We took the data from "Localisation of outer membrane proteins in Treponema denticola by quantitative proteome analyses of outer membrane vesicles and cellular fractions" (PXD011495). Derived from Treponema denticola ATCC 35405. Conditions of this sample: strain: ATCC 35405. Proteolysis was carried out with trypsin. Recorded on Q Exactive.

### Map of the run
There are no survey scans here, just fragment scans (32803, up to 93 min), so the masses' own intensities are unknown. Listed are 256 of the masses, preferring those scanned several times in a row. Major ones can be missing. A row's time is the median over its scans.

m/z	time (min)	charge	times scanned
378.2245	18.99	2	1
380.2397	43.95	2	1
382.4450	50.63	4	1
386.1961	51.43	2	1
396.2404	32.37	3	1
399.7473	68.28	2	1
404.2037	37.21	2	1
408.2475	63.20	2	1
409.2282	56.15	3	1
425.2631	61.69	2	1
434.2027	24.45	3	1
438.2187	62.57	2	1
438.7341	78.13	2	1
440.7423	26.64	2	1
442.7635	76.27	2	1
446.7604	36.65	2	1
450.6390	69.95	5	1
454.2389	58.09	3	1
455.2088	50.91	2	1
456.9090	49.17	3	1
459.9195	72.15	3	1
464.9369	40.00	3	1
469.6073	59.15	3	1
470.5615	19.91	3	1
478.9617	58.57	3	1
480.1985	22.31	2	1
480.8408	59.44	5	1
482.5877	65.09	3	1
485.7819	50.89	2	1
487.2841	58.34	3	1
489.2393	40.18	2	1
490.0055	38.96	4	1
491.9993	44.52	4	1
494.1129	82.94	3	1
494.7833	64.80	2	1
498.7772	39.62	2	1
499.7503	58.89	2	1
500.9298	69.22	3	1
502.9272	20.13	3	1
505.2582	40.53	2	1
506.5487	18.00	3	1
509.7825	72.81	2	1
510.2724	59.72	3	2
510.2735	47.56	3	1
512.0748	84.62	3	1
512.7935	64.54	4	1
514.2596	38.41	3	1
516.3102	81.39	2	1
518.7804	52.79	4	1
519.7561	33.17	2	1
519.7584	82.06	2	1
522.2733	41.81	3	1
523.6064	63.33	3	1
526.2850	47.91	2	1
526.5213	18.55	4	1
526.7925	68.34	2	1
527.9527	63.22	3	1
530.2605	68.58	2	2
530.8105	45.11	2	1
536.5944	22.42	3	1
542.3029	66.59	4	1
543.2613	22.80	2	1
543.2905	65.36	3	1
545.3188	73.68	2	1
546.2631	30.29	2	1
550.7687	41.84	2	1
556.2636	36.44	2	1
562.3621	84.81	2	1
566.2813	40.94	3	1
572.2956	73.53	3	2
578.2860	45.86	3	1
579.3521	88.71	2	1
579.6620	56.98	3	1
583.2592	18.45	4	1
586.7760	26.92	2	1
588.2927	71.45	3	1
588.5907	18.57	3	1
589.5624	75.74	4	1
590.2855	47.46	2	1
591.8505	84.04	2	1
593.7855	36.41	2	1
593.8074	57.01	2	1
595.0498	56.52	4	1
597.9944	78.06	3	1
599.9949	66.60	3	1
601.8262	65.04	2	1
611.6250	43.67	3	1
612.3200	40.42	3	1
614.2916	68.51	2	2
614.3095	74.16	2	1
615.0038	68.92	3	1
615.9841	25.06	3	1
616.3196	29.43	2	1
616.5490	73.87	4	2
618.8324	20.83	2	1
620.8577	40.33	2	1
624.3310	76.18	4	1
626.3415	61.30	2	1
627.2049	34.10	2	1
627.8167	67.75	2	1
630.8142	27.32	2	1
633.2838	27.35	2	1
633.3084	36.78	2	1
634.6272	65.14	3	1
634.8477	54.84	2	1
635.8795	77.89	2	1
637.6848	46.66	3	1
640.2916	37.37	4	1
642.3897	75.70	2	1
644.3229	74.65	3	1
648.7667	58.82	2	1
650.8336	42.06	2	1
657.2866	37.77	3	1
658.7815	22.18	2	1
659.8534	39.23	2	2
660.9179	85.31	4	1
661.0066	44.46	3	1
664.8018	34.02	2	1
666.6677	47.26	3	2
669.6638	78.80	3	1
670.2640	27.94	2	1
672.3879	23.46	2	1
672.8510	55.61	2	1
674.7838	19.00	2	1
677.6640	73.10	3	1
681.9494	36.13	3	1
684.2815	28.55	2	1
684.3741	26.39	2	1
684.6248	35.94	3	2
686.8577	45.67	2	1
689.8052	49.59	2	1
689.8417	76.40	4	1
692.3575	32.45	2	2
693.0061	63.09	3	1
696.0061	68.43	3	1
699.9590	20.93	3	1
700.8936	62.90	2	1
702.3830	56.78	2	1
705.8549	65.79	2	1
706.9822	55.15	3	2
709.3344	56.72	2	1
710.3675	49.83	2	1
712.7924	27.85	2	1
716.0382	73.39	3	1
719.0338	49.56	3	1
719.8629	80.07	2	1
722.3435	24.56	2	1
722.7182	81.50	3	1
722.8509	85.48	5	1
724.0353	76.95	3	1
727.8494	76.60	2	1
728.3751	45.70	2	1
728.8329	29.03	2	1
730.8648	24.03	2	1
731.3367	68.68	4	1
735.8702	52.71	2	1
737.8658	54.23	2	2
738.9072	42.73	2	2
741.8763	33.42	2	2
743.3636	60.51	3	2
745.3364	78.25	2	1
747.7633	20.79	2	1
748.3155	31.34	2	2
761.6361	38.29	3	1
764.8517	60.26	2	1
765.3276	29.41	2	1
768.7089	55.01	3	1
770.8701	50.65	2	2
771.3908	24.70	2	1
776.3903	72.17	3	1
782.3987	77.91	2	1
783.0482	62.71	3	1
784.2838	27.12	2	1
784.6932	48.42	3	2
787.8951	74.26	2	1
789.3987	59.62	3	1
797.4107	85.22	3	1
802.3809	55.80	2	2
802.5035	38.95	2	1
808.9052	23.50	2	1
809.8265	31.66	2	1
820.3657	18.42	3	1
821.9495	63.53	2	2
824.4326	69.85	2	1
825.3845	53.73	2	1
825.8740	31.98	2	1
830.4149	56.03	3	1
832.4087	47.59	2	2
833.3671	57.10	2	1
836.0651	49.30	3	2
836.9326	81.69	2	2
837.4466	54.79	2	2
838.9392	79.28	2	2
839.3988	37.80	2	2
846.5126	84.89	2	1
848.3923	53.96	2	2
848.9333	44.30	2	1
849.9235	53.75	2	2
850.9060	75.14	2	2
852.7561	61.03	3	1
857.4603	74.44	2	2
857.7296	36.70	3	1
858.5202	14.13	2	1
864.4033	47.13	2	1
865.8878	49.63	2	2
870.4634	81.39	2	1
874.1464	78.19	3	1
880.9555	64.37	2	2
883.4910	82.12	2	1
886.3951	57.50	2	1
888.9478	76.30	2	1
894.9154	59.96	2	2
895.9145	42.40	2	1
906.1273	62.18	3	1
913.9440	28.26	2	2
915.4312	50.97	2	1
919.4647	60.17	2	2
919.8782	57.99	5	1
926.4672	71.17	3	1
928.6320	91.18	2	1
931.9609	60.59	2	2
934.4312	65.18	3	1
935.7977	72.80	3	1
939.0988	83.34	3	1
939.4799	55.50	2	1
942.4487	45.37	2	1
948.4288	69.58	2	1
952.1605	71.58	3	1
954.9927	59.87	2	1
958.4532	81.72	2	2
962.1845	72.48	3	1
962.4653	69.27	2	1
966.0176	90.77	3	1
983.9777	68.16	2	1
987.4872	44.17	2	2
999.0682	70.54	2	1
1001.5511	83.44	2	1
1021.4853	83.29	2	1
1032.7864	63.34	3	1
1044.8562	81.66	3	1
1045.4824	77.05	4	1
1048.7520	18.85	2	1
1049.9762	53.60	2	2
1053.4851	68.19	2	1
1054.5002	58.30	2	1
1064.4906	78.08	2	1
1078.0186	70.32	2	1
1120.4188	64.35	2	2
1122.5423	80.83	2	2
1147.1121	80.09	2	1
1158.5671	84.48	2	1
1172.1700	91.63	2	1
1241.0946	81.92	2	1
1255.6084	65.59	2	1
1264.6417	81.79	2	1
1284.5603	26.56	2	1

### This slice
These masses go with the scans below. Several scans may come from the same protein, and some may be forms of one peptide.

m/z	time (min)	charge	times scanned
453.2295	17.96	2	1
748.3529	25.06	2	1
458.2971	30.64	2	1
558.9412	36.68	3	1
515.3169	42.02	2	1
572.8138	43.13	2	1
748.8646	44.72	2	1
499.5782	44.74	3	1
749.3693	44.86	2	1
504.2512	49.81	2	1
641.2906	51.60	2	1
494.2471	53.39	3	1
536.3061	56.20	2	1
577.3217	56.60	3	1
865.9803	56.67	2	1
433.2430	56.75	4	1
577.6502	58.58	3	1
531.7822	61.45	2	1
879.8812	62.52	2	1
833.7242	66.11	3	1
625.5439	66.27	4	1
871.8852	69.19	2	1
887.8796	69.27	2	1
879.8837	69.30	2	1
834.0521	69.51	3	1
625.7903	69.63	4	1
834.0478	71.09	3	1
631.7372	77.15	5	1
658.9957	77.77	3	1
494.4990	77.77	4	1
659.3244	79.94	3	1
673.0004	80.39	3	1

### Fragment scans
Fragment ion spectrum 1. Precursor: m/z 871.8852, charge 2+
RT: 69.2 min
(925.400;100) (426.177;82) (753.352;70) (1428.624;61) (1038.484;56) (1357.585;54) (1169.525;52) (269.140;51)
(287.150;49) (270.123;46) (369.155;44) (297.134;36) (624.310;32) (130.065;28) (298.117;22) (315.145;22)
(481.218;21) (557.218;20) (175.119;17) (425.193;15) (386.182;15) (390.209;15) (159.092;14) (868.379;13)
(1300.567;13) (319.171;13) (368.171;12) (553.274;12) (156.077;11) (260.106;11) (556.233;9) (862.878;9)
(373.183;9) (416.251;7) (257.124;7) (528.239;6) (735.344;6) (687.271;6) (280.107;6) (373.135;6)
ID: QWAGMMIGDEAYAGSR
Confidence: confident, 99%
Protein: Tyrosine phenol-lyase (tpl, Q73NN4)
Interpreted peaks: {"y9": 925.400, "b4-NH3": 426.177, "y7": 753.352, "y14": 1428.624, "y10": 1038.484, "y13": 1357.585, "y11": 1169.525, "a2": 287.150, "b3-NH3": 369.155, "b2-H2O": 297.134, "y6": 624.310, "b2-NH3": 298.117, "b2": 315.145, "b5-NH3": 557.218, "y1": 175.119, "b4-H2O": 425.193, "b3": 386.182, "y4": 390.209, "imm(W)": 159.092, "y8": 868.379, "y12": 1300.567, "y3": 319.171, "b3-H2O": 368.171, "y5": 553.274, "internal AGM": 260.106, "b5-H2O": 556.233, "parent-H2O^2": 862.878, "y4-NH3": 373.183, "y7-H2O": 735.344, "b6-H2O": 687.271, "internal GDEA": 373.135}

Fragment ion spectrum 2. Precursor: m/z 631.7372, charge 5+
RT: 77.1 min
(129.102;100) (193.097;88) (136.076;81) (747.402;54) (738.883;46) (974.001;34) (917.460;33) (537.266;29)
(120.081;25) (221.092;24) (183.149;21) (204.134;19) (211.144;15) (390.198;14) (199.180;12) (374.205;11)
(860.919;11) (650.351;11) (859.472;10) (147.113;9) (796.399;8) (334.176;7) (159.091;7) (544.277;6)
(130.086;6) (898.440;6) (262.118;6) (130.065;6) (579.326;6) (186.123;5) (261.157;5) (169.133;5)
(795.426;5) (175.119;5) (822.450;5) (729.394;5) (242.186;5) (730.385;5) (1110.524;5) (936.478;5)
ID: GYLLEDPIRPDRPLETWDLKPLFGEGK
Confidence: fairly confident, 90%
Protein: Chaperonin, 33 kDa family (TDE_2554, Q73K11)
Interpreted peaks: {"y1-H2O": 129.102, "a2": 193.097, "imm(Y)": 136.076, "y7": 747.402, "y5": 537.266, "imm(F)": 120.081, "b2": 221.092, "internal PI-CO": 183.149, "y2": 204.134, "internal PI": 211.144, "y4": 390.198, "y7^2": 374.205, "y6": 650.351, "y1": 147.113, "b3": 334.176, "imm(W)": 159.091, "internal PLFGE": 544.277, "y1-NH3": 130.086, "internal PIRPD": 579.326, "y2-H2O": 186.123, "internal LF": 261.157, "y7-H2O": 729.394, "internal LK": 242.186}

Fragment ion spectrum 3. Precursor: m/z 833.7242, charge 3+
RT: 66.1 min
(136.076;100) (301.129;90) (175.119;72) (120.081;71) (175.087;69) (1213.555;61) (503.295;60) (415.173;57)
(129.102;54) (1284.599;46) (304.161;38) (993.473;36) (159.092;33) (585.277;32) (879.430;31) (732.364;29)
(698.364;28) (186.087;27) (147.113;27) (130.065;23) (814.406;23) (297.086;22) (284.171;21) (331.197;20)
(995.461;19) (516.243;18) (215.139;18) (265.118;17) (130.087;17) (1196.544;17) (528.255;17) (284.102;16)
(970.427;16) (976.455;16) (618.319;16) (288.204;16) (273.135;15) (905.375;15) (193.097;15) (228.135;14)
ID: YHQEANGGIFVDIINDDAHDAGK
Confidence: tentative, 60%
Protein: Tyrosine phenol-lyase (tpl, Q73NN4), if the peptide is right
Interpreted peaks: {"imm(Y)": 136.076, "b2": 301.129, "imm(F)": 120.081, "y1-H2O": 129.102, "y1": 147.113, "y1-NH3": 130.087, "b9": 970.427, "a2": 273.135, "internal GGI": 228.135}

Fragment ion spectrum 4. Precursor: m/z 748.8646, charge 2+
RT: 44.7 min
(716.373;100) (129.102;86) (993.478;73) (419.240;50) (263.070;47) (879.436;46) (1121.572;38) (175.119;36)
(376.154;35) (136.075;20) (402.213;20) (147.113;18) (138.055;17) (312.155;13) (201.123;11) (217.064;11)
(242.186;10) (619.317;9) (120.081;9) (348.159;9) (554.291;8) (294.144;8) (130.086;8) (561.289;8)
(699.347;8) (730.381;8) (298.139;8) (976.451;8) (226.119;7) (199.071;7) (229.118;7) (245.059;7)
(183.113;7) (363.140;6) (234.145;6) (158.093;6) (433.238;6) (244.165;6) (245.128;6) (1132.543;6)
ID: M(ox)DIKNYPAEPFR
Confidence: confident, 99%
Protein: Tyrosine phenol-lyase (tpl, Q73NN4)
Interpreted peaks: {"y6": 716.373, "y8": 993.478, "y3": 419.240, "b2": 263.070, "y7": 879.436, "y9": 1121.572, "y1": 175.119, "b3": 376.154, "imm(Y)": 136.075, "y3-NH3": 402.213, "b3-CH4SO": 312.155, "internal DI-CO": 201.123, "internal IK": 242.186, "y5": 619.317, "imm(F)": 120.081, "a3": 348.159, "b5-CH4SO": 554.291, "y9^2": 561.289, "y6-NH3": 699.347, "internal PAE": 298.139, "y8-NH3": 976.451, "b2-CH4SO": 199.071, "internal DI": 229.118, "b2-H2O": 245.059, "y1-NH3": 158.093, "internal PF": 245.128}

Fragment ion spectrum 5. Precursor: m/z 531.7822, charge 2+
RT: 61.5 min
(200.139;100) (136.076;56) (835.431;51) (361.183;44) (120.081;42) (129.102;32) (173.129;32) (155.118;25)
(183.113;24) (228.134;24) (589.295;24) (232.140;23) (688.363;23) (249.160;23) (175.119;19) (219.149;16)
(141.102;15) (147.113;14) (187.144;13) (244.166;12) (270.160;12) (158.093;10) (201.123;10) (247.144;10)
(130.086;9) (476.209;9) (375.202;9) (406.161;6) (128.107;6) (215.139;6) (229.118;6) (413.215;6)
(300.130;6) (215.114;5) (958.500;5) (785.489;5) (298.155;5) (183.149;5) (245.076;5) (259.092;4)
ID: NIFVIDEGR
Confidence: confident, 99%
Protein: ABC transporter, ATP-binding protein, putative (TDE_2378, Q73K44)
Interpreted peaks: {"a2": 200.139, "y7": 835.431, "y3": 361.183, "imm(F)": 120.081, "b2": 228.134, "y5": 589.295, "y2": 232.140, "y6": 688.363, "y1": 175.119, "internal FV-CO": 219.149, "y1-NH3": 158.093, "internal ID-CO": 201.123, "internal FV": 247.144, "y4": 476.209, "b3": 375.202, "internal ID": 229.118, "y2-NH3": 215.114, "internal DE": 245.076}

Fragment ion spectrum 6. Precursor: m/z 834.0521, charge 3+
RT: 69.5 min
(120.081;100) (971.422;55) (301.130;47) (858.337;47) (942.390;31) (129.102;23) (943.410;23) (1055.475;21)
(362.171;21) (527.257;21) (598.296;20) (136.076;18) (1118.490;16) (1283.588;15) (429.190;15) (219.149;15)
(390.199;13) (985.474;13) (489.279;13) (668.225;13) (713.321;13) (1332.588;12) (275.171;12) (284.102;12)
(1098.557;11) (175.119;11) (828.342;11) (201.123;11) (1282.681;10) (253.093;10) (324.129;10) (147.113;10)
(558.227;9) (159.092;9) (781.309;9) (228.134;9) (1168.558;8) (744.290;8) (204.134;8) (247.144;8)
ID: YHQEAN(deam)GGIFVDIINDDAHDAGK
Confidence: fairly confident, 95%
Protein: Tyrosine phenol-lyase (tpl, Q73NN4)
Interpreted peaks: {"imm(F)": 120.081, "b9": 971.422, "b2": 301.130, "b8": 858.337, "y9": 942.390, "y1-H2O": 129.102, "b17-NH3^2": 943.410, "y10": 1055.475, "internal FVD": 362.171, "y5": 527.257, "y6": 598.296, "imm(Y)": 136.076, "b10": 1118.490, "y12": 1283.588, "b3": 429.190, "internal FV-CO": 219.149, "y4": 390.199, "y7": 713.321, "b12": 1332.588, "y3": 275.171, "y8": 828.342, "internal HD": 253.093, "internal DAH": 324.129, "y1": 147.113, "b4": 558.227, "internal IN": 228.134, "y11": 1168.558, "b6": 744.290, "y2": 204.134, "internal FV": 247.144}

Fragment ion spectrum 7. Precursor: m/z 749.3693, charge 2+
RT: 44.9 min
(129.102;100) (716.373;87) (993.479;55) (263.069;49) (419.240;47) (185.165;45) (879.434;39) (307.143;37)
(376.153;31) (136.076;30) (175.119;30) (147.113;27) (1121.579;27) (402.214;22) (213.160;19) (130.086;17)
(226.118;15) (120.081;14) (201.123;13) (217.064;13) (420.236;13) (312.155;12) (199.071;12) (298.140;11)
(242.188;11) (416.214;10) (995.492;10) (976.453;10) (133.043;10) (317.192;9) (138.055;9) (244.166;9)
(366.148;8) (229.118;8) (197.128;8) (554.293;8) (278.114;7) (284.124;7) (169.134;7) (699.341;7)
ID: M(ox)DIKNYPAEPFR selected as M+1
Confidence: fairly confident, 90%
Protein: Tyrosine phenol-lyase (tpl, Q73NN4)
Interpreted peaks: {"y6": 716.373, "y8": 993.479, "b2": 263.069, "y3": 419.240, "y7": 879.434, "b3": 376.153, "imm(Y)": 136.076, "y1": 175.119, "y9": 1121.579, "y3-NH3": 402.214, "imm(F)": 120.081, "internal DI-CO": 201.123, "b3-CH4SO": 312.155, "b2-CH4SO": 199.071, "internal PAE": 298.140, "internal IK": 242.188, "y8-NH3": 976.453, "internal DI": 229.118, "b5-CH4SO": 554.293, "internal NY": 278.114, "y6-NH3": 699.341}

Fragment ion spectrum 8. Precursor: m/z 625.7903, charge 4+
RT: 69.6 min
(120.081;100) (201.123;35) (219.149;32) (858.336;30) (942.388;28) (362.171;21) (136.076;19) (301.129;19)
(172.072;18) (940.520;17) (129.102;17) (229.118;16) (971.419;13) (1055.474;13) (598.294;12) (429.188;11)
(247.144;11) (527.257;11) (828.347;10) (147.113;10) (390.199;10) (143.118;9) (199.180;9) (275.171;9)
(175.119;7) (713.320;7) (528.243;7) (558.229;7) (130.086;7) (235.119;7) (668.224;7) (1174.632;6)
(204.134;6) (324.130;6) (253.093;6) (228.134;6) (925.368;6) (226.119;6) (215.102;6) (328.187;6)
Same neutral mass as scan 6, in a different charge state and at about the same time. Shared peaks include that scan's y3, y4, y5, y6, y7, y8, y9 and y10.
ID: YHQEAN(deam)GGIFVDIINDDAHDAGK
Confidence: fairly confident, 95%
Protein: Tyrosine phenol-lyase (tpl, Q73NN4)
Interpreted peaks: {"imm(F)": 120.081, "internal DI-CO": 201.123, "internal FV-CO": 219.149, "b8": 858.336, "y9": 942.388, "internal FVD": 362.171, "imm(Y)": 136.076, "b2": 301.129, "y1-H2O": 129.102, "internal DI": 229.118, "b9": 971.419, "y10": 1055.474, "y6": 598.294, "b3": 429.188, "internal FV": 247.144, "y5": 527.257, "y8": 828.347, "y1": 147.113, "y4": 390.199, "y3": 275.171, "y7": 713.320, "y10^2": 528.243, "b4": 558.229, "y1-NH3": 130.086, "y2": 204.134, "internal DAH": 324.130, "internal HD": 253.093, "internal IN": 228.134, "y9-NH3": 925.368, "internal VD": 215.102, "internal VDI": 328.187}

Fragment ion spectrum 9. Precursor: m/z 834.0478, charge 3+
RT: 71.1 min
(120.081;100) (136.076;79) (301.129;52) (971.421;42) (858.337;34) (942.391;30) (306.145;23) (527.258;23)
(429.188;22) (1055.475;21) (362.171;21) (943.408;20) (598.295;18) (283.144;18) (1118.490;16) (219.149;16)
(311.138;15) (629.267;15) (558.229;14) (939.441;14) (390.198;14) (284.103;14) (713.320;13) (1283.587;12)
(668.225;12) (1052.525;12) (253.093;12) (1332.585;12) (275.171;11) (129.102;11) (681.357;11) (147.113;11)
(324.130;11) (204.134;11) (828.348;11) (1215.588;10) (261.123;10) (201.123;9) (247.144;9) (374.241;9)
The same neutral mass as scan 8, in a different charge state. The peaks in common include that scan's y3, y4, y5, y6, y7, y8, y9 and y10.
ID: YHQEAN(deam)GGIFVDIINDDAHDAGK
Confidence: fairly confident, 90%
Protein: Tyrosine phenol-lyase (tpl, Q73NN4)
Interpreted peaks: {"imm(F)": 120.081, "imm(Y)": 136.076, "b2": 301.129, "b9": 971.421, "b8": 858.337, "y9": 942.391, "y5": 527.258, "b3": 429.188, "y10": 1055.475, "internal FVD": 362.171, "b17-NH3^2": 943.408, "y6": 598.295, "b10": 1118.490, "internal FV-CO": 219.149, "b5": 629.267, "b4": 558.229, "y4": 390.198, "y7": 713.320, "y12": 1283.587, "internal HD": 253.093, "b12": 1332.585, "y3": 275.171, "y1-H2O": 129.102, "y1": 147.113, "internal DAH": 324.130, "y2": 204.134, "y8": 828.348, "internal FV": 247.144}

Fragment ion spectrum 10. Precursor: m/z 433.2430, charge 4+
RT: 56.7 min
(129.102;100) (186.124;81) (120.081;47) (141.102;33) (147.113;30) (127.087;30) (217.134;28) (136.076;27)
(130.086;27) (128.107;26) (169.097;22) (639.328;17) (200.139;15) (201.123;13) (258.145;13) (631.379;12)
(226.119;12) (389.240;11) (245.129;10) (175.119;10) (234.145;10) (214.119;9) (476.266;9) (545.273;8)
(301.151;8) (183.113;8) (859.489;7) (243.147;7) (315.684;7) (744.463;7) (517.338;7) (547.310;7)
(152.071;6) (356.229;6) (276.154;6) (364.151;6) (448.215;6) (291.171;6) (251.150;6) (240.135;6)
ID: NVPFKGDIDLNKLEK
Confidence: confident, 99%
Protein: Tyrosine phenol-lyase (tpl, Q73NN4)
Interpreted peaks: {"y1-H2O": 129.102, "a2": 186.124, "imm(F)": 120.081, "y1": 147.113, "y1-NH3": 130.086, "y2-H2O": 258.145, "y5": 631.379, "y3": 389.240, "b2": 214.119, "internal PFKGD": 545.273, "internal KGD": 301.151, "y7": 859.489, "y6": 744.463, "y4": 517.338, "internal LNK": 356.229, "y2": 276.154}

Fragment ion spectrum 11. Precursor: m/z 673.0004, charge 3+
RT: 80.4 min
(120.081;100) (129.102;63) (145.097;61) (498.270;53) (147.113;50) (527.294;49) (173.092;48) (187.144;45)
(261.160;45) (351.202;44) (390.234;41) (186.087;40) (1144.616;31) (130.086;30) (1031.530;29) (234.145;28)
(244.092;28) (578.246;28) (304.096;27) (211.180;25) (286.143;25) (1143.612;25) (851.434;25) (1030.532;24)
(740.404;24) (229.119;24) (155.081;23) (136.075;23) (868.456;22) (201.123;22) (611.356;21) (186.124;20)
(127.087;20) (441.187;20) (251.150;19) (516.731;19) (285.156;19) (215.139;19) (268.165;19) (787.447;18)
ID: (ac)-NFHHLEETVQEIFGFK
Confidence: leaning, 70%
Protein: Tyrosine phenol-lyase (tpl, Q73NN4), if the peptide is right
Interpreted peaks: {"imm(F)": 120.081, "y1-H2O": 129.102, "y4": 498.270, "y1": 147.113, "y3": 351.202, "y1-NH3": 130.086, "b4": 578.246, "y7-NH3": 851.434, "y6": 740.404, "y7": 868.456, "y5": 611.356, "b3": 441.187, "b8-H2O^2": 516.731}

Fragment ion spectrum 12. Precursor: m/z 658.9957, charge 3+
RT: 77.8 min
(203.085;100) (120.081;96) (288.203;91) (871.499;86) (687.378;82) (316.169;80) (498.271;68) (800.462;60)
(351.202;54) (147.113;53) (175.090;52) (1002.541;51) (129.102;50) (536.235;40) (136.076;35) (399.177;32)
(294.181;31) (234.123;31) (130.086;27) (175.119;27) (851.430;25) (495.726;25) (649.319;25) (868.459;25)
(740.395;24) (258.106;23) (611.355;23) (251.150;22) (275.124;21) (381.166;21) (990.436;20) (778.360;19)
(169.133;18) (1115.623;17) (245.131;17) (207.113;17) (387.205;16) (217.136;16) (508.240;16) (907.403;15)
ID: NFHHLEETVQEIFGFK
Confidence: confident, 99%
Protein: Tyrosine phenol-lyase (tpl, Q73NN4)
Interpreted peaks: {"imm(F)": 120.081, "y4": 498.271, "y3": 351.202, "y1": 147.113, "y1-H2O": 129.102, "b4": 536.235, "b3": 399.177, "y2": 294.181, "a2": 234.123, "y1-NH3": 130.086, "y7-NH3": 851.430, "b8-H2O^2": 495.726, "b5": 649.319, "y7": 868.459, "y6": 740.395, "internal QE": 258.106, "y5": 611.355, "internal HL": 251.150, "internal HH": 275.124, "b3-H2O": 381.166, "b8-H2O": 990.436, "b6": 778.360, "a4": 508.240, "b7": 907.403}

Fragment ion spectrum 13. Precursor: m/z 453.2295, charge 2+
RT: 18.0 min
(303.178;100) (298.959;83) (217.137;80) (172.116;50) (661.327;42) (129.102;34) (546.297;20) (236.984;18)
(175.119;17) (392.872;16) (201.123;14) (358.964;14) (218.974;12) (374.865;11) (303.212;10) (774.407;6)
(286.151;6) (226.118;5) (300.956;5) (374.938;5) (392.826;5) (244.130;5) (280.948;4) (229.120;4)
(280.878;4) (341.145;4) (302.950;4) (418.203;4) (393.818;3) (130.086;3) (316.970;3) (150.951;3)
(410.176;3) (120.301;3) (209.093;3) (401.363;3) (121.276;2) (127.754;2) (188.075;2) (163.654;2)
ID: MIDKDQR
Confidence: confident, 99%
Protein: Tyrosine phenol-lyase (tpl, Q73NN4)
Interpreted peaks: {"y2": 303.178, "a2": 217.137, "y5": 661.327, "y4": 546.297, "y1": 175.119, "internal ID-CO": 201.123, "y6": 774.407, "y2-NH3": 286.151, "internal DK": 244.130, "internal ID": 229.120, "y3": 418.203}

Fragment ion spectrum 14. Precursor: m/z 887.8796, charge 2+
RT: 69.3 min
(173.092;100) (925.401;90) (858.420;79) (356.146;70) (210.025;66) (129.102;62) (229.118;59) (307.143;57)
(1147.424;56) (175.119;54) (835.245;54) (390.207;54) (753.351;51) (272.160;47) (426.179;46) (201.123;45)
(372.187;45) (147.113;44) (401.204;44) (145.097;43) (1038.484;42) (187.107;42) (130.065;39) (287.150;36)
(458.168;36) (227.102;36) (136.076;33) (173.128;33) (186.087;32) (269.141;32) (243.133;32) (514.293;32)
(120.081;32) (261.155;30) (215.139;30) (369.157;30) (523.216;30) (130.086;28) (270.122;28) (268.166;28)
Against scan 1, the neutral mass is about 31.99 Da heavier. Shared peaks include that scan's y1, y4, y7, y9 and y10.
ID: QWAGM(ox)M(ox)IGDEAYAGSR
Confidence: fairly confident, 90%
Protein: Tyrosine phenol-lyase (tpl, Q73NN4)
Interpreted peaks: {"y9": 925.401, "y1": 175.119, "y4": 390.207, "y7": 753.351, "b4-NH3": 426.179, "y10": 1038.484, "a2": 287.150, "imm(Y)": 136.076, "b3-NH3": 369.157}

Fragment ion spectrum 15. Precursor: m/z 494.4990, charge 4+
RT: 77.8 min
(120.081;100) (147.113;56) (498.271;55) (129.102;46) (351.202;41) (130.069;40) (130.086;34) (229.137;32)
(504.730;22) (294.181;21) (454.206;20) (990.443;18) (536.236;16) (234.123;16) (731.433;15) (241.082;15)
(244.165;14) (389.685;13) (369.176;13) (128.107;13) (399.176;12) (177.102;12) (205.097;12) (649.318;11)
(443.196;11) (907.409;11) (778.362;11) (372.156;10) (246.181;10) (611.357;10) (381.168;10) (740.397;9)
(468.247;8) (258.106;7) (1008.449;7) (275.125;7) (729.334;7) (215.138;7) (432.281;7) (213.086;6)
The same neutral mass as scan 12, in a different charge state and at about the same time. The peaks in common include that scan's b6, b7, y1, y2, y3, y4, y5 and y6.
ID: NFHHLEETVQEIFGFK
Confidence: confident, 99%
Protein: Tyrosine phenol-lyase (tpl, Q73NN4)
Interpreted peaks: {"imm(F)": 120.081, "y1": 147.113, "y4": 498.271, "y1-H2O": 129.102, "y3": 351.202, "y1-NH3": 130.086, "b8^2": 504.730, "y2": 294.181, "b7^2": 454.206, "b8-H2O": 990.443, "b4": 536.236, "a2": 234.123, "b6^2": 389.685, "b3": 399.176, "internal FG-CO": 177.102, "internal FG": 205.097, "b5": 649.318, "b7": 907.409, "b6": 778.362, "y5": 611.357, "b3-H2O": 381.168, "y6": 740.397, "internal QE": 258.106, "b8": 1008.449, "internal HH": 275.125}

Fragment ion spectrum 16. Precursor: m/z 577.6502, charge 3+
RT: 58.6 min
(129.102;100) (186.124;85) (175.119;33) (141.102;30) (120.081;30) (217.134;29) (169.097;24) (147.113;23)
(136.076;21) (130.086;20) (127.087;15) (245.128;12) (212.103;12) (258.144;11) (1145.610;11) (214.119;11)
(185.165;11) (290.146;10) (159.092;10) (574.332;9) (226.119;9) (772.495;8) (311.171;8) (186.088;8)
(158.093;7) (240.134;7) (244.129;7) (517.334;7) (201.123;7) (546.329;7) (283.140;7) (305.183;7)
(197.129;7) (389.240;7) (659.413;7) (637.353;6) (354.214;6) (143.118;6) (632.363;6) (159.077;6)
Compared with scan 10, the neutral mass is about 0.99 Da heavier. Shared peaks include scan 10's b2, y1, y3 and y4. Shifted by that mass: that scan's y5 to 632.363.
ID: NVPFKGDIDLN(deam)KLEK
Confidence: confident, 98%
Protein: Tyrosine phenol-lyase (tpl, Q73NN4)
Interpreted peaks: {"y1-H2O": 129.102, "a2": 186.124, "imm(F)": 120.081, "y1": 147.113, "y1-NH3": 130.086, "y2-H2O": 258.144, "y10": 1145.610, "b2": 214.119, "b3": 311.171, "y4": 517.334, "y3": 389.240, "y11^2": 637.353, "y5": 632.363}

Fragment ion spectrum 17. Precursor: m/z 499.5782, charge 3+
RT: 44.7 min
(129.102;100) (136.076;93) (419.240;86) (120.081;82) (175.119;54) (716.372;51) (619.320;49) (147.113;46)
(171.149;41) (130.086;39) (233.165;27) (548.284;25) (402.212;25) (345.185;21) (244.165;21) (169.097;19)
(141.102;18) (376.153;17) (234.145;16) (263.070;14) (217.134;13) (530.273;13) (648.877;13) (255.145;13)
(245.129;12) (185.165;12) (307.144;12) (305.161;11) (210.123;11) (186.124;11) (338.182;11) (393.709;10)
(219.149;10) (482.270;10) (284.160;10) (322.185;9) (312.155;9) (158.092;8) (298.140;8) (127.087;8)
The same neutral mass as scan 4, at another charge and at about the same time. Shared peaks include that scan's b2, b3, y1, y3, y5 and y6.
ID: M(ox)DIKNYPAEPFR
Confidence: confident, 99%
Protein: Tyrosine phenol-lyase (tpl, Q73NN4)
Interpreted peaks: {"imm(Y)": 136.076, "y3": 419.240, "imm(F)": 120.081, "y1": 175.119, "y6": 716.372, "y5": 619.320, "y4": 548.284, "y3-NH3": 402.212, "internal PA": 169.097, "internal PA-CO": 141.102, "b3": 376.153, "b2": 263.070, "internal PF-CO": 217.134, "y4-H2O": 530.273, "internal PF": 245.129, "y2-NH3": 305.161, "y3^2": 210.123, "y2": 322.185, "b3-CH4SO": 312.155, "y1-NH3": 158.092, "internal PAE": 298.140}

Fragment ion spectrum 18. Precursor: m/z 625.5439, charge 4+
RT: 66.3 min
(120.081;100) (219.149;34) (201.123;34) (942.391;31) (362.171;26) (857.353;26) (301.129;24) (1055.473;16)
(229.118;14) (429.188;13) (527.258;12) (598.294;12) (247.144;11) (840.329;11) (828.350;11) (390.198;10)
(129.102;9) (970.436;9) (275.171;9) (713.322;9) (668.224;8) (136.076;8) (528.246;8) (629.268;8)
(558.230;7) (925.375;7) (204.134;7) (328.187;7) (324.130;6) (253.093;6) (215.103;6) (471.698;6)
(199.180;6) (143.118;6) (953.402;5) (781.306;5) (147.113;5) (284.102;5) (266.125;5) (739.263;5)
Against scan 9, the neutral mass is about 0.98 Da lighter. The peaks in common include scan 9's y3, y4, y5, y6, y7, y8, y9 and y10. Shifted by that mass: that scan's b8 to 857.353, b9 to 970.436.
ID: YHQEANGGIFVDIINDDAHDAGK
Confidence: confident, 99%
Protein: Tyrosine phenol-lyase (tpl, Q73NN4)
Interpreted peaks: {"imm(F)": 120.081, "internal FV-CO": 219.149, "internal DI-CO": 201.123, "y9": 942.391, "internal FVD": 362.171, "b8": 857.353, "b2": 301.129, "y10": 1055.473, "internal DI": 229.118, "b3": 429.188, "y5": 527.258, "y6": 598.294, "internal FV": 247.144, "b8-NH3": 840.329, "y8": 828.350, "y4": 390.198, "y1-H2O": 129.102, "b9": 970.436, "y3": 275.171, "y7": 713.322, "imm(Y)": 136.076, "y10^2": 528.246, "b5": 629.268, "b4": 558.230, "y2": 204.134, "internal VDI": 328.187, "internal DAH": 324.130, "internal HD": 253.093, "internal VD": 215.103, "y9^2": 471.698, "b9-NH3": 953.402, "y1": 147.113, "internal HQ": 266.125}

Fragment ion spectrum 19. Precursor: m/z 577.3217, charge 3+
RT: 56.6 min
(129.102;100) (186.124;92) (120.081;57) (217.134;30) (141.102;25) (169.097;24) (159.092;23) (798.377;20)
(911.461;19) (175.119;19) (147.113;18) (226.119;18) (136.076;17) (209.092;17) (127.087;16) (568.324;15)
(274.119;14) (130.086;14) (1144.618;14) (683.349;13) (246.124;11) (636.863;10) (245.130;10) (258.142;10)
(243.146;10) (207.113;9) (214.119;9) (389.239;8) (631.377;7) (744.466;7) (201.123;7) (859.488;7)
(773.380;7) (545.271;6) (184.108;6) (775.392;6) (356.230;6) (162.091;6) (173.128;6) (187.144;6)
Same neutral mass as scan 10, at another charge and at about the same time. Shared peaks include scan 10's b2, y1, y3, y5, y6 and y7.
ID: NVPFKGDIDLNKLEK
Confidence: confident, 99%
Protein: Tyrosine phenol-lyase (tpl, Q73NN4)
Interpreted peaks: {"y1-H2O": 129.102, "a2": 186.124, "imm(F)": 120.081, "y1": 147.113, "b5-H2O": 568.324, "y1-NH3": 130.086, "y10": 1144.618, "y11^2": 636.863, "y2-H2O": 258.142, "b2": 214.119, "y3": 389.239, "y5": 631.377, "y6": 744.466, "y7": 859.488, "internal PFKGD": 545.271, "internal LNK": 356.230}

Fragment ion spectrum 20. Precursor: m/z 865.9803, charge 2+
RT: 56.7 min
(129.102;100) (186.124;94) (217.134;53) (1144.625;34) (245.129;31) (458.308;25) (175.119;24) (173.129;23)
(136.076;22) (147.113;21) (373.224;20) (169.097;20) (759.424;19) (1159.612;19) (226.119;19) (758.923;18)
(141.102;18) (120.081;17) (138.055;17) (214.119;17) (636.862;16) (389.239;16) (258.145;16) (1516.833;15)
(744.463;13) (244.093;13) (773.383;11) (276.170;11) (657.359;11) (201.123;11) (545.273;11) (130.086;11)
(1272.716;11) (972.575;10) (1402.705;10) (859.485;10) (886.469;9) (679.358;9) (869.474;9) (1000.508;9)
ID: NVPFKGDIDLNKLEK selected as M+1
Confidence: confident, 99%
Protein: Tyrosine phenol-lyase (tpl, Q73NN4)
Interpreted peaks: {"y1-H2O": 129.102, "a2": 186.124, "y10": 1144.625, "y1": 147.113, "internal PFK": 373.224, "y13^2 isotope": 759.424, "y13^2": 758.923, "imm(F)": 120.081, "b2": 214.119, "y11^2": 636.862, "y3": 389.239, "y2-H2O": 258.145, "y13": 1516.833, "y6": 744.463, "internal PFKGD": 545.273, "y1-NH3": 130.086, "y11": 1272.716, "y8": 972.575, "y7": 859.485}

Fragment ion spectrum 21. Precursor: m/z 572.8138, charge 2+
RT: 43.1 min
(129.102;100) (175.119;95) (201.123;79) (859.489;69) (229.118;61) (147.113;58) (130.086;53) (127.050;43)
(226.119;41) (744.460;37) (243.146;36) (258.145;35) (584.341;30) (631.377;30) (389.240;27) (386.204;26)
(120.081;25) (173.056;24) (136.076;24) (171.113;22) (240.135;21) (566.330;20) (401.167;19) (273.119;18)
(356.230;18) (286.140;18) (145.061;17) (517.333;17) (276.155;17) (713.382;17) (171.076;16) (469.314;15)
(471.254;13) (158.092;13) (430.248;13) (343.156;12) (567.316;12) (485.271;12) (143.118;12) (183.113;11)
Relative to scan 10, this peptide measures about 585.33 Da lighter. The peaks in common include scan 10's y1, y2, y3, y4, y5, y6 and y7.
ID: GDIDLNKLEK
Confidence: confident, 99%
Protein: Tyrosine phenol-lyase (tpl, Q73NN4)
Interpreted peaks: {"y1-H2O": 129.102, "y7": 859.489, "y1": 147.113, "y1-NH3": 130.086, "y6": 744.460, "a3": 258.145, "y5": 631.377, "y3": 389.240, "b2": 173.056, "b4": 401.167, "internal LNK": 356.230, "b3": 286.140, "a2": 145.061, "y4": 517.333, "y2": 276.155, "internal LNKL": 469.314, "internal DLNK": 471.254, "y7^2": 430.248, "internal NKLE": 485.271}

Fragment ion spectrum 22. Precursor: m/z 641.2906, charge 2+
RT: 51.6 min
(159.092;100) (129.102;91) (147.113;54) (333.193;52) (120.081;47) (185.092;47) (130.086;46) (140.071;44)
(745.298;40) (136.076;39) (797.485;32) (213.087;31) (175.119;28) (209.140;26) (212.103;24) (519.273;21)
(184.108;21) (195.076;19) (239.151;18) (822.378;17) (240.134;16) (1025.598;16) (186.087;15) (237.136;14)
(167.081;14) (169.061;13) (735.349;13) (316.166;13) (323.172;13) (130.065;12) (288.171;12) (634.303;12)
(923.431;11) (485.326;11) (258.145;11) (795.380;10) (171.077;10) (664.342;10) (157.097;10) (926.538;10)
ID: QTETSTDWWK
Confidence: confident, 99%
Protein: Protein-export membrane protein SecG (secG, Q73NB7)
Interpreted peaks: {"imm(W)": 159.092, "y1-H2O": 129.102, "y1": 147.113, "y2": 333.193, "y1-NH3": 130.086, "b7-H2O": 745.298, "b2-NH3": 213.087, "b2-H2O": 212.103, "y3": 519.273, "y6": 822.378, "y5": 735.349, "y2-NH3": 316.166, "y4": 634.303, "y7": 923.431}

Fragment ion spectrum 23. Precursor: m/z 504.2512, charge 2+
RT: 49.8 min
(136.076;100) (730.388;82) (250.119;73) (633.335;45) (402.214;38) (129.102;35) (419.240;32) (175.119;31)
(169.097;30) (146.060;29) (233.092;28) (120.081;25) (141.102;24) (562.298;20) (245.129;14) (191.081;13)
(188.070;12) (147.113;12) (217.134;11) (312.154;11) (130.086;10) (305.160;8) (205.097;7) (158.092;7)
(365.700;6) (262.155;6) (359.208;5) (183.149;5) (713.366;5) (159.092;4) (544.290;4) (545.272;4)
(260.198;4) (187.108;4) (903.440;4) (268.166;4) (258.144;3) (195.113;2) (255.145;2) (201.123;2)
ID: NYPAE(me)PFR
Confidence: fairly confident, 90%
Protein: Tyrosine phenol-lyase (tpl, Q73NN4)
Interpreted peaks: {"imm(Y)": 136.076, "y6": 730.388, "a2": 250.119, "y5": 633.335, "y3-NH3": 402.214, "y3": 419.240, "y1": 175.119, "internal PA": 169.097, "imm(F)": 120.081, "internal PA-CO": 141.102, "y4": 562.298, "internal PF": 245.129, "internal PF-CO": 217.134, "internal PAE(me)": 312.154, "y2-NH3": 305.160, "y1-NH3": 158.092, "y6^2": 365.700, "y6-NH3": 713.366, "y4-H2O": 544.290, "y4-NH3": 545.272}

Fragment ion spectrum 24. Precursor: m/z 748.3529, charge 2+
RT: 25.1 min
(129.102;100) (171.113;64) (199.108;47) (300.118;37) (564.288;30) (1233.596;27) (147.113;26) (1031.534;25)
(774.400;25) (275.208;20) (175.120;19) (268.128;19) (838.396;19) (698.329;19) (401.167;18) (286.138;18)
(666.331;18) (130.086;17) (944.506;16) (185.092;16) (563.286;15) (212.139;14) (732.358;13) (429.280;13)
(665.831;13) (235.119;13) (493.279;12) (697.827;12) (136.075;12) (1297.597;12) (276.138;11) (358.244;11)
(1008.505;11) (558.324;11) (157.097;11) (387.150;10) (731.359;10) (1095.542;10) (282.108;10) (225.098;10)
ID: TPSDSGLSEEAM(ox)KK
Confidence: confident, 99%
Protein: Protein-export membrane protein SecG (secG, Q73NB7)
Interpreted peaks: {"y1-H2O": 129.102, "a2": 171.113, "b2": 199.108, "internal PSD": 300.118, "y12-CH4SO": 1233.596, "y1": 147.113, "y10-CH4SO": 1031.534, "y7-CH4SO": 774.400, "y2": 275.208, "b3-H2O": 268.128, "y7": 838.396, "y13^2 isotope": 698.329, "b4": 401.167, "b3": 286.138, "y13-CH4SO^2 isotope": 666.331, "y1-NH3": 130.086, "y9-CH4SO": 944.506, "y4-CH4SO": 429.280, "y13-CH4SO^2": 665.831, "y4": 493.279, "y13^2": 697.827, "y12": 1297.597, "y3-CH4SO": 358.244, "y9": 1008.505, "y5-CH4SO": 558.324, "internal PSDS": 387.150, "y10": 1095.542, "internal PSD-H2O": 282.108}

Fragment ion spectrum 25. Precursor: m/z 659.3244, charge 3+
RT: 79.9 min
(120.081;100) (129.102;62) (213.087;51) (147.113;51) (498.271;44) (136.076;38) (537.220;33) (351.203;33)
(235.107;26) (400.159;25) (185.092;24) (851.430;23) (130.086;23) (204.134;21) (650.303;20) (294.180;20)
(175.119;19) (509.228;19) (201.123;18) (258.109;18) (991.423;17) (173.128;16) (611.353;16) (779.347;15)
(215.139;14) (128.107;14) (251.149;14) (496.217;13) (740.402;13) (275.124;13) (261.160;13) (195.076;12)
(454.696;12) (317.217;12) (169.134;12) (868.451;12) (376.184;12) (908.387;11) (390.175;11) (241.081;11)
Relative to scan 15, the neutral mass is about 0.98 Da heavier. Recurring here: scan 15's y1, y2, y3, y4, y5 and y6. Shifted by that mass, divided by the ion's charge: scan 15's b3 to 400.159, b4 to 537.220, b5 to 650.303, b6 to 779.347, b6^2 to 390.175.
ID: N(deam)FHHLEETVQEIFGFK
Confidence: fairly confident, 95%
Protein: Tyrosine phenol-lyase (tpl, Q73NN4)
Interpreted peaks: {"imm(F)": 120.081, "y1-H2O": 129.102, "y1": 147.113, "y4": 498.271, "b4": 537.220, "y3": 351.203, "a2": 235.107, "b3": 400.159, "y7-NH3": 851.430, "y1-NH3": 130.086, "b5": 650.303, "y2": 294.180, "a4": 509.228, "internal TV": 201.123, "internal QE": 258.109, "b8-H2O": 991.423, "internal TV-CO": 173.128, "y5": 611.353, "b6": 779.347, "internal HL": 251.149, "b8-H2O^2": 496.217, "y6": 740.402, "internal HH": 275.124, "internal IF": 261.160, "b7^2": 454.696, "y7": 868.451, "b7": 908.387, "b6^2": 390.175}

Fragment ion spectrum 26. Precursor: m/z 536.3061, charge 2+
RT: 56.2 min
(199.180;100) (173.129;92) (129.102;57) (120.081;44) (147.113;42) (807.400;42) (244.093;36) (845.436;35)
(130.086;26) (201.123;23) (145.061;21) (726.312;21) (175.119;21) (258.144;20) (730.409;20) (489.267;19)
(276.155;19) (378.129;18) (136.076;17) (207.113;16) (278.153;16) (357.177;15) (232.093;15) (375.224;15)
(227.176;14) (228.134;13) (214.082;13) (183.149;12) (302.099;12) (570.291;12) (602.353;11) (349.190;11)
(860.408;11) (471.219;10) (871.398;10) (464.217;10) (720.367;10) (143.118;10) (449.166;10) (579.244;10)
ID: LLDGALNVEK
Confidence: confident, 99%
Protein: ABC transporter, ATP-binding protein, putative (TDE_2378, Q73K44)
Interpreted peaks: {"a2": 199.180, "y1-H2O": 129.102, "y1": 147.113, "internal DGA": 244.093, "y8": 845.436, "y1-NH3": 130.086, "y2-H2O": 258.144, "y7": 730.409, "y4": 489.267, "y2": 276.155, "internal LDGA": 357.177, "y3": 375.224, "b2": 227.176, "y5": 602.353}

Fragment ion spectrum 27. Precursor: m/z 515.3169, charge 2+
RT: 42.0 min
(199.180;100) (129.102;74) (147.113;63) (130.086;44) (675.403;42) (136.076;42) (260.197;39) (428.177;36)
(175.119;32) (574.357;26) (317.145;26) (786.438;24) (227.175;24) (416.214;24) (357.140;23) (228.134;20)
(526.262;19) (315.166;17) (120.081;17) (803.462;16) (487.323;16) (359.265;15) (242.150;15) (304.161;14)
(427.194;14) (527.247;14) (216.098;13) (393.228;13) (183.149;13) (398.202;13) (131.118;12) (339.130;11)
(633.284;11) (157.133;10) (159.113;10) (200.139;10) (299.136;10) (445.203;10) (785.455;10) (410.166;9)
ID: ILQTSGAVIK
Confidence: confident, 99%
Protein: ABC transporter, ATP-binding protein, putative (TDE_2378, Q73K44)
Interpreted peaks: {"a2": 199.180, "y1-H2O": 129.102, "y1": 147.113, "y1-NH3": 130.086, "y7": 675.403, "y2": 260.197, "y6": 574.357, "internal QTS": 317.145, "y8-NH3": 786.438, "b2": 227.175, "internal GAV": 228.134, "internal SGAV": 315.166, "y8": 803.462, "y5": 487.323, "y3": 359.265, "internal LQ": 242.150, "internal SGA": 216.098, "y8-H2O^2": 393.228, "internal QTS-H2O": 299.136, "y8-H2O": 785.455}

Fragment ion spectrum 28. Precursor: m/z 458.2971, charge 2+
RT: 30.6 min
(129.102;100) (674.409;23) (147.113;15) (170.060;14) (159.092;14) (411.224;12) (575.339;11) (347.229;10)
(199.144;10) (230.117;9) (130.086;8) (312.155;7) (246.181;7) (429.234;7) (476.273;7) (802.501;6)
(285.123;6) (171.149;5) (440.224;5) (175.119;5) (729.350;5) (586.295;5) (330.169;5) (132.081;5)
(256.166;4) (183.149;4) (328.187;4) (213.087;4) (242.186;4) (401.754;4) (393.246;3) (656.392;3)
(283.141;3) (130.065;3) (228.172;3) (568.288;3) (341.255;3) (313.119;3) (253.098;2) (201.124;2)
ID: IKVVETVK
Confidence: confident, 99%
Protein: Tyrosine phenol-lyase (tpl, Q73NN4)
Interpreted peaks: {"y1-H2O": 129.102, "y6": 674.409, "y1": 147.113, "y5": 575.339, "y3": 347.229, "y1-NH3": 130.086, "y2": 246.181, "internal VVET": 429.234, "y4": 476.273, "y7": 802.501, "internal VVE": 328.187, "b2": 242.186, "y7^2": 401.754, "y7-NH3^2": 393.246, "y6-H2O": 656.392, "y2-H2O": 228.172, "b3": 341.255}

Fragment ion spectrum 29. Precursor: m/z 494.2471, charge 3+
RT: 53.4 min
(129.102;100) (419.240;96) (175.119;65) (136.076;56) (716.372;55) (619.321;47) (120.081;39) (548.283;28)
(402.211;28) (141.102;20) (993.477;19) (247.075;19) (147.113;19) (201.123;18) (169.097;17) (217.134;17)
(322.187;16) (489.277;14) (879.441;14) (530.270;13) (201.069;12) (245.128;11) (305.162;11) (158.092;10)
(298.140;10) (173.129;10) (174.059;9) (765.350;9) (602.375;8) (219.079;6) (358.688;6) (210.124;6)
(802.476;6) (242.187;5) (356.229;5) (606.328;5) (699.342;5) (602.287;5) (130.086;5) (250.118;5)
Against scan 17, the neutral mass is about 15.99 Da lighter. Recurring here: that scan's y1, y2, y3, y3^2, y4, y5 and y6. Moved by the same mass: that scan's b2 to 247.075.
ID: MDIKNYPAEPFR
Confidence: confident, 99%
Protein: Tyrosine phenol-lyase (tpl, Q73NN4)
Interpreted peaks: {"y3": 419.240, "y1": 175.119, "imm(Y)": 136.076, "y6": 716.372, "y5": 619.321, "imm(F)": 120.081, "y4": 548.283, "y3-NH3": 402.211, "internal PA-CO": 141.102, "y8": 993.477, "b2": 247.075, "internal PA": 169.097, "internal PF-CO": 217.134, "y2": 322.187, "y7": 879.441, "y4-H2O": 530.270, "internal PF": 245.128, "y2-NH3": 305.162, "y1-NH3": 158.092, "internal PAE": 298.140, "b6": 765.350, "a2": 219.079, "y6^2": 358.688, "y3^2": 210.124, "internal IK": 242.187, "internal IKN": 356.229, "y6-NH3": 699.342}

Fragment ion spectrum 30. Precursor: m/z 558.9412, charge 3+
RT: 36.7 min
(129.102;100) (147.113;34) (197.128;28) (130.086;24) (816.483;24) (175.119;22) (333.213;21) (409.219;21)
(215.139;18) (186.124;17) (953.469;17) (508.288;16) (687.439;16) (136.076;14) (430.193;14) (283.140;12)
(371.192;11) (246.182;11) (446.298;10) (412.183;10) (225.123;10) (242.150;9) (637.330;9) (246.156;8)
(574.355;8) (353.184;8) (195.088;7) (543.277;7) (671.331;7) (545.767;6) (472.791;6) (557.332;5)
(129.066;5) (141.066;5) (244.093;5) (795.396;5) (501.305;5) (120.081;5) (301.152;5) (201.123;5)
ID: ELENVHGTGTEVYAR
Confidence: confident, 99%
Protein: Uncharacterized protein (TDE_1855, Q73LK7)
Interpreted peaks: {"y1": 175.119, "y3": 409.219, "a2": 215.139, "y9": 953.469, "y4": 508.288, "imm(Y)": 136.076, "b2-H2O": 225.123, "y5": 637.330, "y2": 246.156, "y10^2": 545.767, "y7": 795.396}

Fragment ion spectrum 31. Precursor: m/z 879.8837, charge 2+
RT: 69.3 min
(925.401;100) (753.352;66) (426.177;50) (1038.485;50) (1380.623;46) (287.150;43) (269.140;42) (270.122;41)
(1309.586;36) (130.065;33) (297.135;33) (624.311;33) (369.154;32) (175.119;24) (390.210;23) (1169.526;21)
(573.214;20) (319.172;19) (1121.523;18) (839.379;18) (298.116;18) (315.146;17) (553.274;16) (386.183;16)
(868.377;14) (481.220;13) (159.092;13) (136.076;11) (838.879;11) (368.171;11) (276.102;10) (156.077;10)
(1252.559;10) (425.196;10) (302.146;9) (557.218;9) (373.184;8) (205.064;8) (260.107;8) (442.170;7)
Against scan 14, the neutral mass is about 15.99 Da lighter. The peaks in common include scan 14's y1, y4, y7, y9 and y10.
ID: QWAGM(ox)MIGDEAYAGSR
Confidence: confident, 98%
Protein: Tyrosine phenol-lyase (tpl, Q73NN4)
Interpreted peaks: {"y9": 925.401, "y7": 753.352, "b4-NH3": 426.177, "y10": 1038.485, "y14-CH4SO": 1380.623, "a2": 287.150, "y13-CH4SO": 1309.586, "b2-H2O": 297.135, "y6": 624.311, "b3-NH3": 369.154, "y1": 175.119, "y4": 390.210, "y11": 1169.526, "b5-NH3": 573.214, "y3": 319.172, "b2-NH3": 298.116, "b2": 315.146, "y5": 553.274, "b3": 386.183, "y8": 868.377, "imm(W)": 159.092, "imm(Y)": 136.076, "b3-H2O": 368.171, "internal AGM(ox)": 276.102, "y12-CH4SO": 1252.559, "b4-H2O": 425.196, "y3-NH3": 302.146, "y4-NH3": 373.184, "internal GM(ox)": 205.064}

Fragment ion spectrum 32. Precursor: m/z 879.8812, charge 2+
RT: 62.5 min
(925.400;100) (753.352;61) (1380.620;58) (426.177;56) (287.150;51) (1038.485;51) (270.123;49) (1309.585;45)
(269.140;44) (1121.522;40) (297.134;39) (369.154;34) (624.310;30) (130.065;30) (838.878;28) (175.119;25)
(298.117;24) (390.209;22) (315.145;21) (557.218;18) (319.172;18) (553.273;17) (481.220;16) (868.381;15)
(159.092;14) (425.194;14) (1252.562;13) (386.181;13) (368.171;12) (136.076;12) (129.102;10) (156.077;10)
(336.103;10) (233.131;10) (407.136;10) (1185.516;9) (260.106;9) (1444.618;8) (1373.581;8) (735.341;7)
The same precursor as scan 31, but 7 min earlier. A modification may sit on another residue here, which would move the fragments between the two sites. Shared peaks include that scan's y3, y4, y5, y6, y7, y8, y9 and y10.
ID: QWAGMM(ox)IGDEAYAGSR
Confidence: confident, 99%
Protein: Tyrosine phenol-lyase (tpl, Q73NN4)
Interpreted peaks: {"y9": 925.400, "y7": 753.352, "y14-CH4SO": 1380.620, "b4-NH3": 426.177, "a2": 287.150, "y10": 1038.485, "y13-CH4SO": 1309.585, "y11-CH4SO": 1121.522, "b2-H2O": 297.134, "b3-NH3": 369.154, "y6": 624.310, "y1": 175.119, "b2-NH3": 298.117, "y4": 390.209, "b2": 315.145, "b5-NH3": 557.218, "y3": 319.172, "y5": 553.273, "y8": 868.381, "imm(W)": 159.092, "b4-H2O": 425.194, "y12-CH4SO": 1252.562, "b3": 386.181, "b3-H2O": 368.171, "imm(Y)": 136.076, "internal GMM(ox)": 336.103, "y11": 1185.516, "internal AGM": 260.106, "y14": 1444.618, "y13": 1373.581, "y7-H2O": 735.341}

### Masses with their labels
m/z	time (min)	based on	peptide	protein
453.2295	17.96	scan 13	MIDKDQR	tpl
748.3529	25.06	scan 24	TPSDSGLSEEAM(ox)KK	secG
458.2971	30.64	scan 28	IKVVETVK	tpl
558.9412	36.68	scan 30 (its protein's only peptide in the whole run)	ELENVHGTGTEVYAR	Uncharacterized protein (Q73LK7) (rests on one peptide)
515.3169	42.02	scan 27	ILQTSGAVIK	ABC transporter, ATP-binding protein, putative (Q73K44)
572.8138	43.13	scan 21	GDIDLNKLEK	tpl
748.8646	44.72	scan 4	M(ox)DIKNYPAEPFR	tpl
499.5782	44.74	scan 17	M(ox)DIKNYPAEPFR	tpl
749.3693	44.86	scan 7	M(ox)DIKNYPAEPFR selected as M+1	tpl
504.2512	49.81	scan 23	NYPAE(me)PFR	tpl
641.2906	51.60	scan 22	QTETSTDWWK	secG
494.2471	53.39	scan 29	MDIKNYPAEPFR	tpl
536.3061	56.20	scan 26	LLDGALNVEK	ABC transporter, ATP-binding protein, putative (Q73K44)
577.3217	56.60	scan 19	NVPFKGDIDLNKLEK	tpl
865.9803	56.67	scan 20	NVPFKGDIDLNKLEK selected as M+1	tpl
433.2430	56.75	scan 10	NVPFKGDIDLNKLEK	tpl
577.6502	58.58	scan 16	NVPFKGDIDLN(deam)KLEK	tpl
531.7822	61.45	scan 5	NIFVIDEGR	ABC transporter, ATP-binding protein, putative (Q73K44)
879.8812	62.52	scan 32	QWAGMM(ox)IGDEAYAGSR	tpl
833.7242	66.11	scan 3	YHQEANGGIFVDIINDDAHDAGK (uncertain)	tpl, if the peptide is right
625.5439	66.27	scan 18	YHQEANGGIFVDIINDDAHDAGK	tpl
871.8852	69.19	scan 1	QWAGMMIGDEAYAGSR	tpl
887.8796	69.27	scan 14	QWAGM(ox)M(ox)IGDEAYAGSR	tpl
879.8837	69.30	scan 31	QWAGM(ox)MIGDEAYAGSR	tpl
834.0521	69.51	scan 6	YHQEAN(deam)GGIFVDIINDDAHDAGK	tpl
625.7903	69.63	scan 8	YHQEAN(deam)GGIFVDIINDDAHDAGK	tpl
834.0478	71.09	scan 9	YHQEAN(deam)GGIFVDIINDDAHDAGK	tpl
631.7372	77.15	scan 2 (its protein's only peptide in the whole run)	GYLLEDPIRPDRPLETWDLKPLFGEGK	Chaperonin, 33 kDa family (Q73K11) (rests on one peptide)
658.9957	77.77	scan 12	NFHHLEETVQEIFGFK	tpl
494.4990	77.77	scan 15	NFHHLEETVQEIFGFK	tpl
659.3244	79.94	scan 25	N(deam)FHHLEETVQEIFGFK	tpl
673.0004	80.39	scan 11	(ac)-NFHHLEETVQEIFGFK (uncertain)	tpl, if the peptide is right

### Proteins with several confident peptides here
- Scans 1, 4, 6, 7, 8, 9, 10, 12, 13, 14, 15, 16, 17, 18, 19, 20, 21, 23, 25, 28, 29, 31 and 32: 9 peptides of Tyrosine phenol-lyase (tpl, Q73NN4). These scans cover residues 1-27, 63-94 and 131-168 of its 459 residues. Scans 3 and 11 may belong here too.
- Scans 5, 26 and 27: 3 peptides of ABC transporter, ATP-binding protein, putative (TDE_2378, Q73K44). These scans cover residues 204-212, 249-258 and 280-289 of its 312 residues.
- Scans 22 and 24: 2 peptides of Protein-export membrane protein SecG (secG, Q73NB7). These scans cover residues 77-100 of its 116 residues.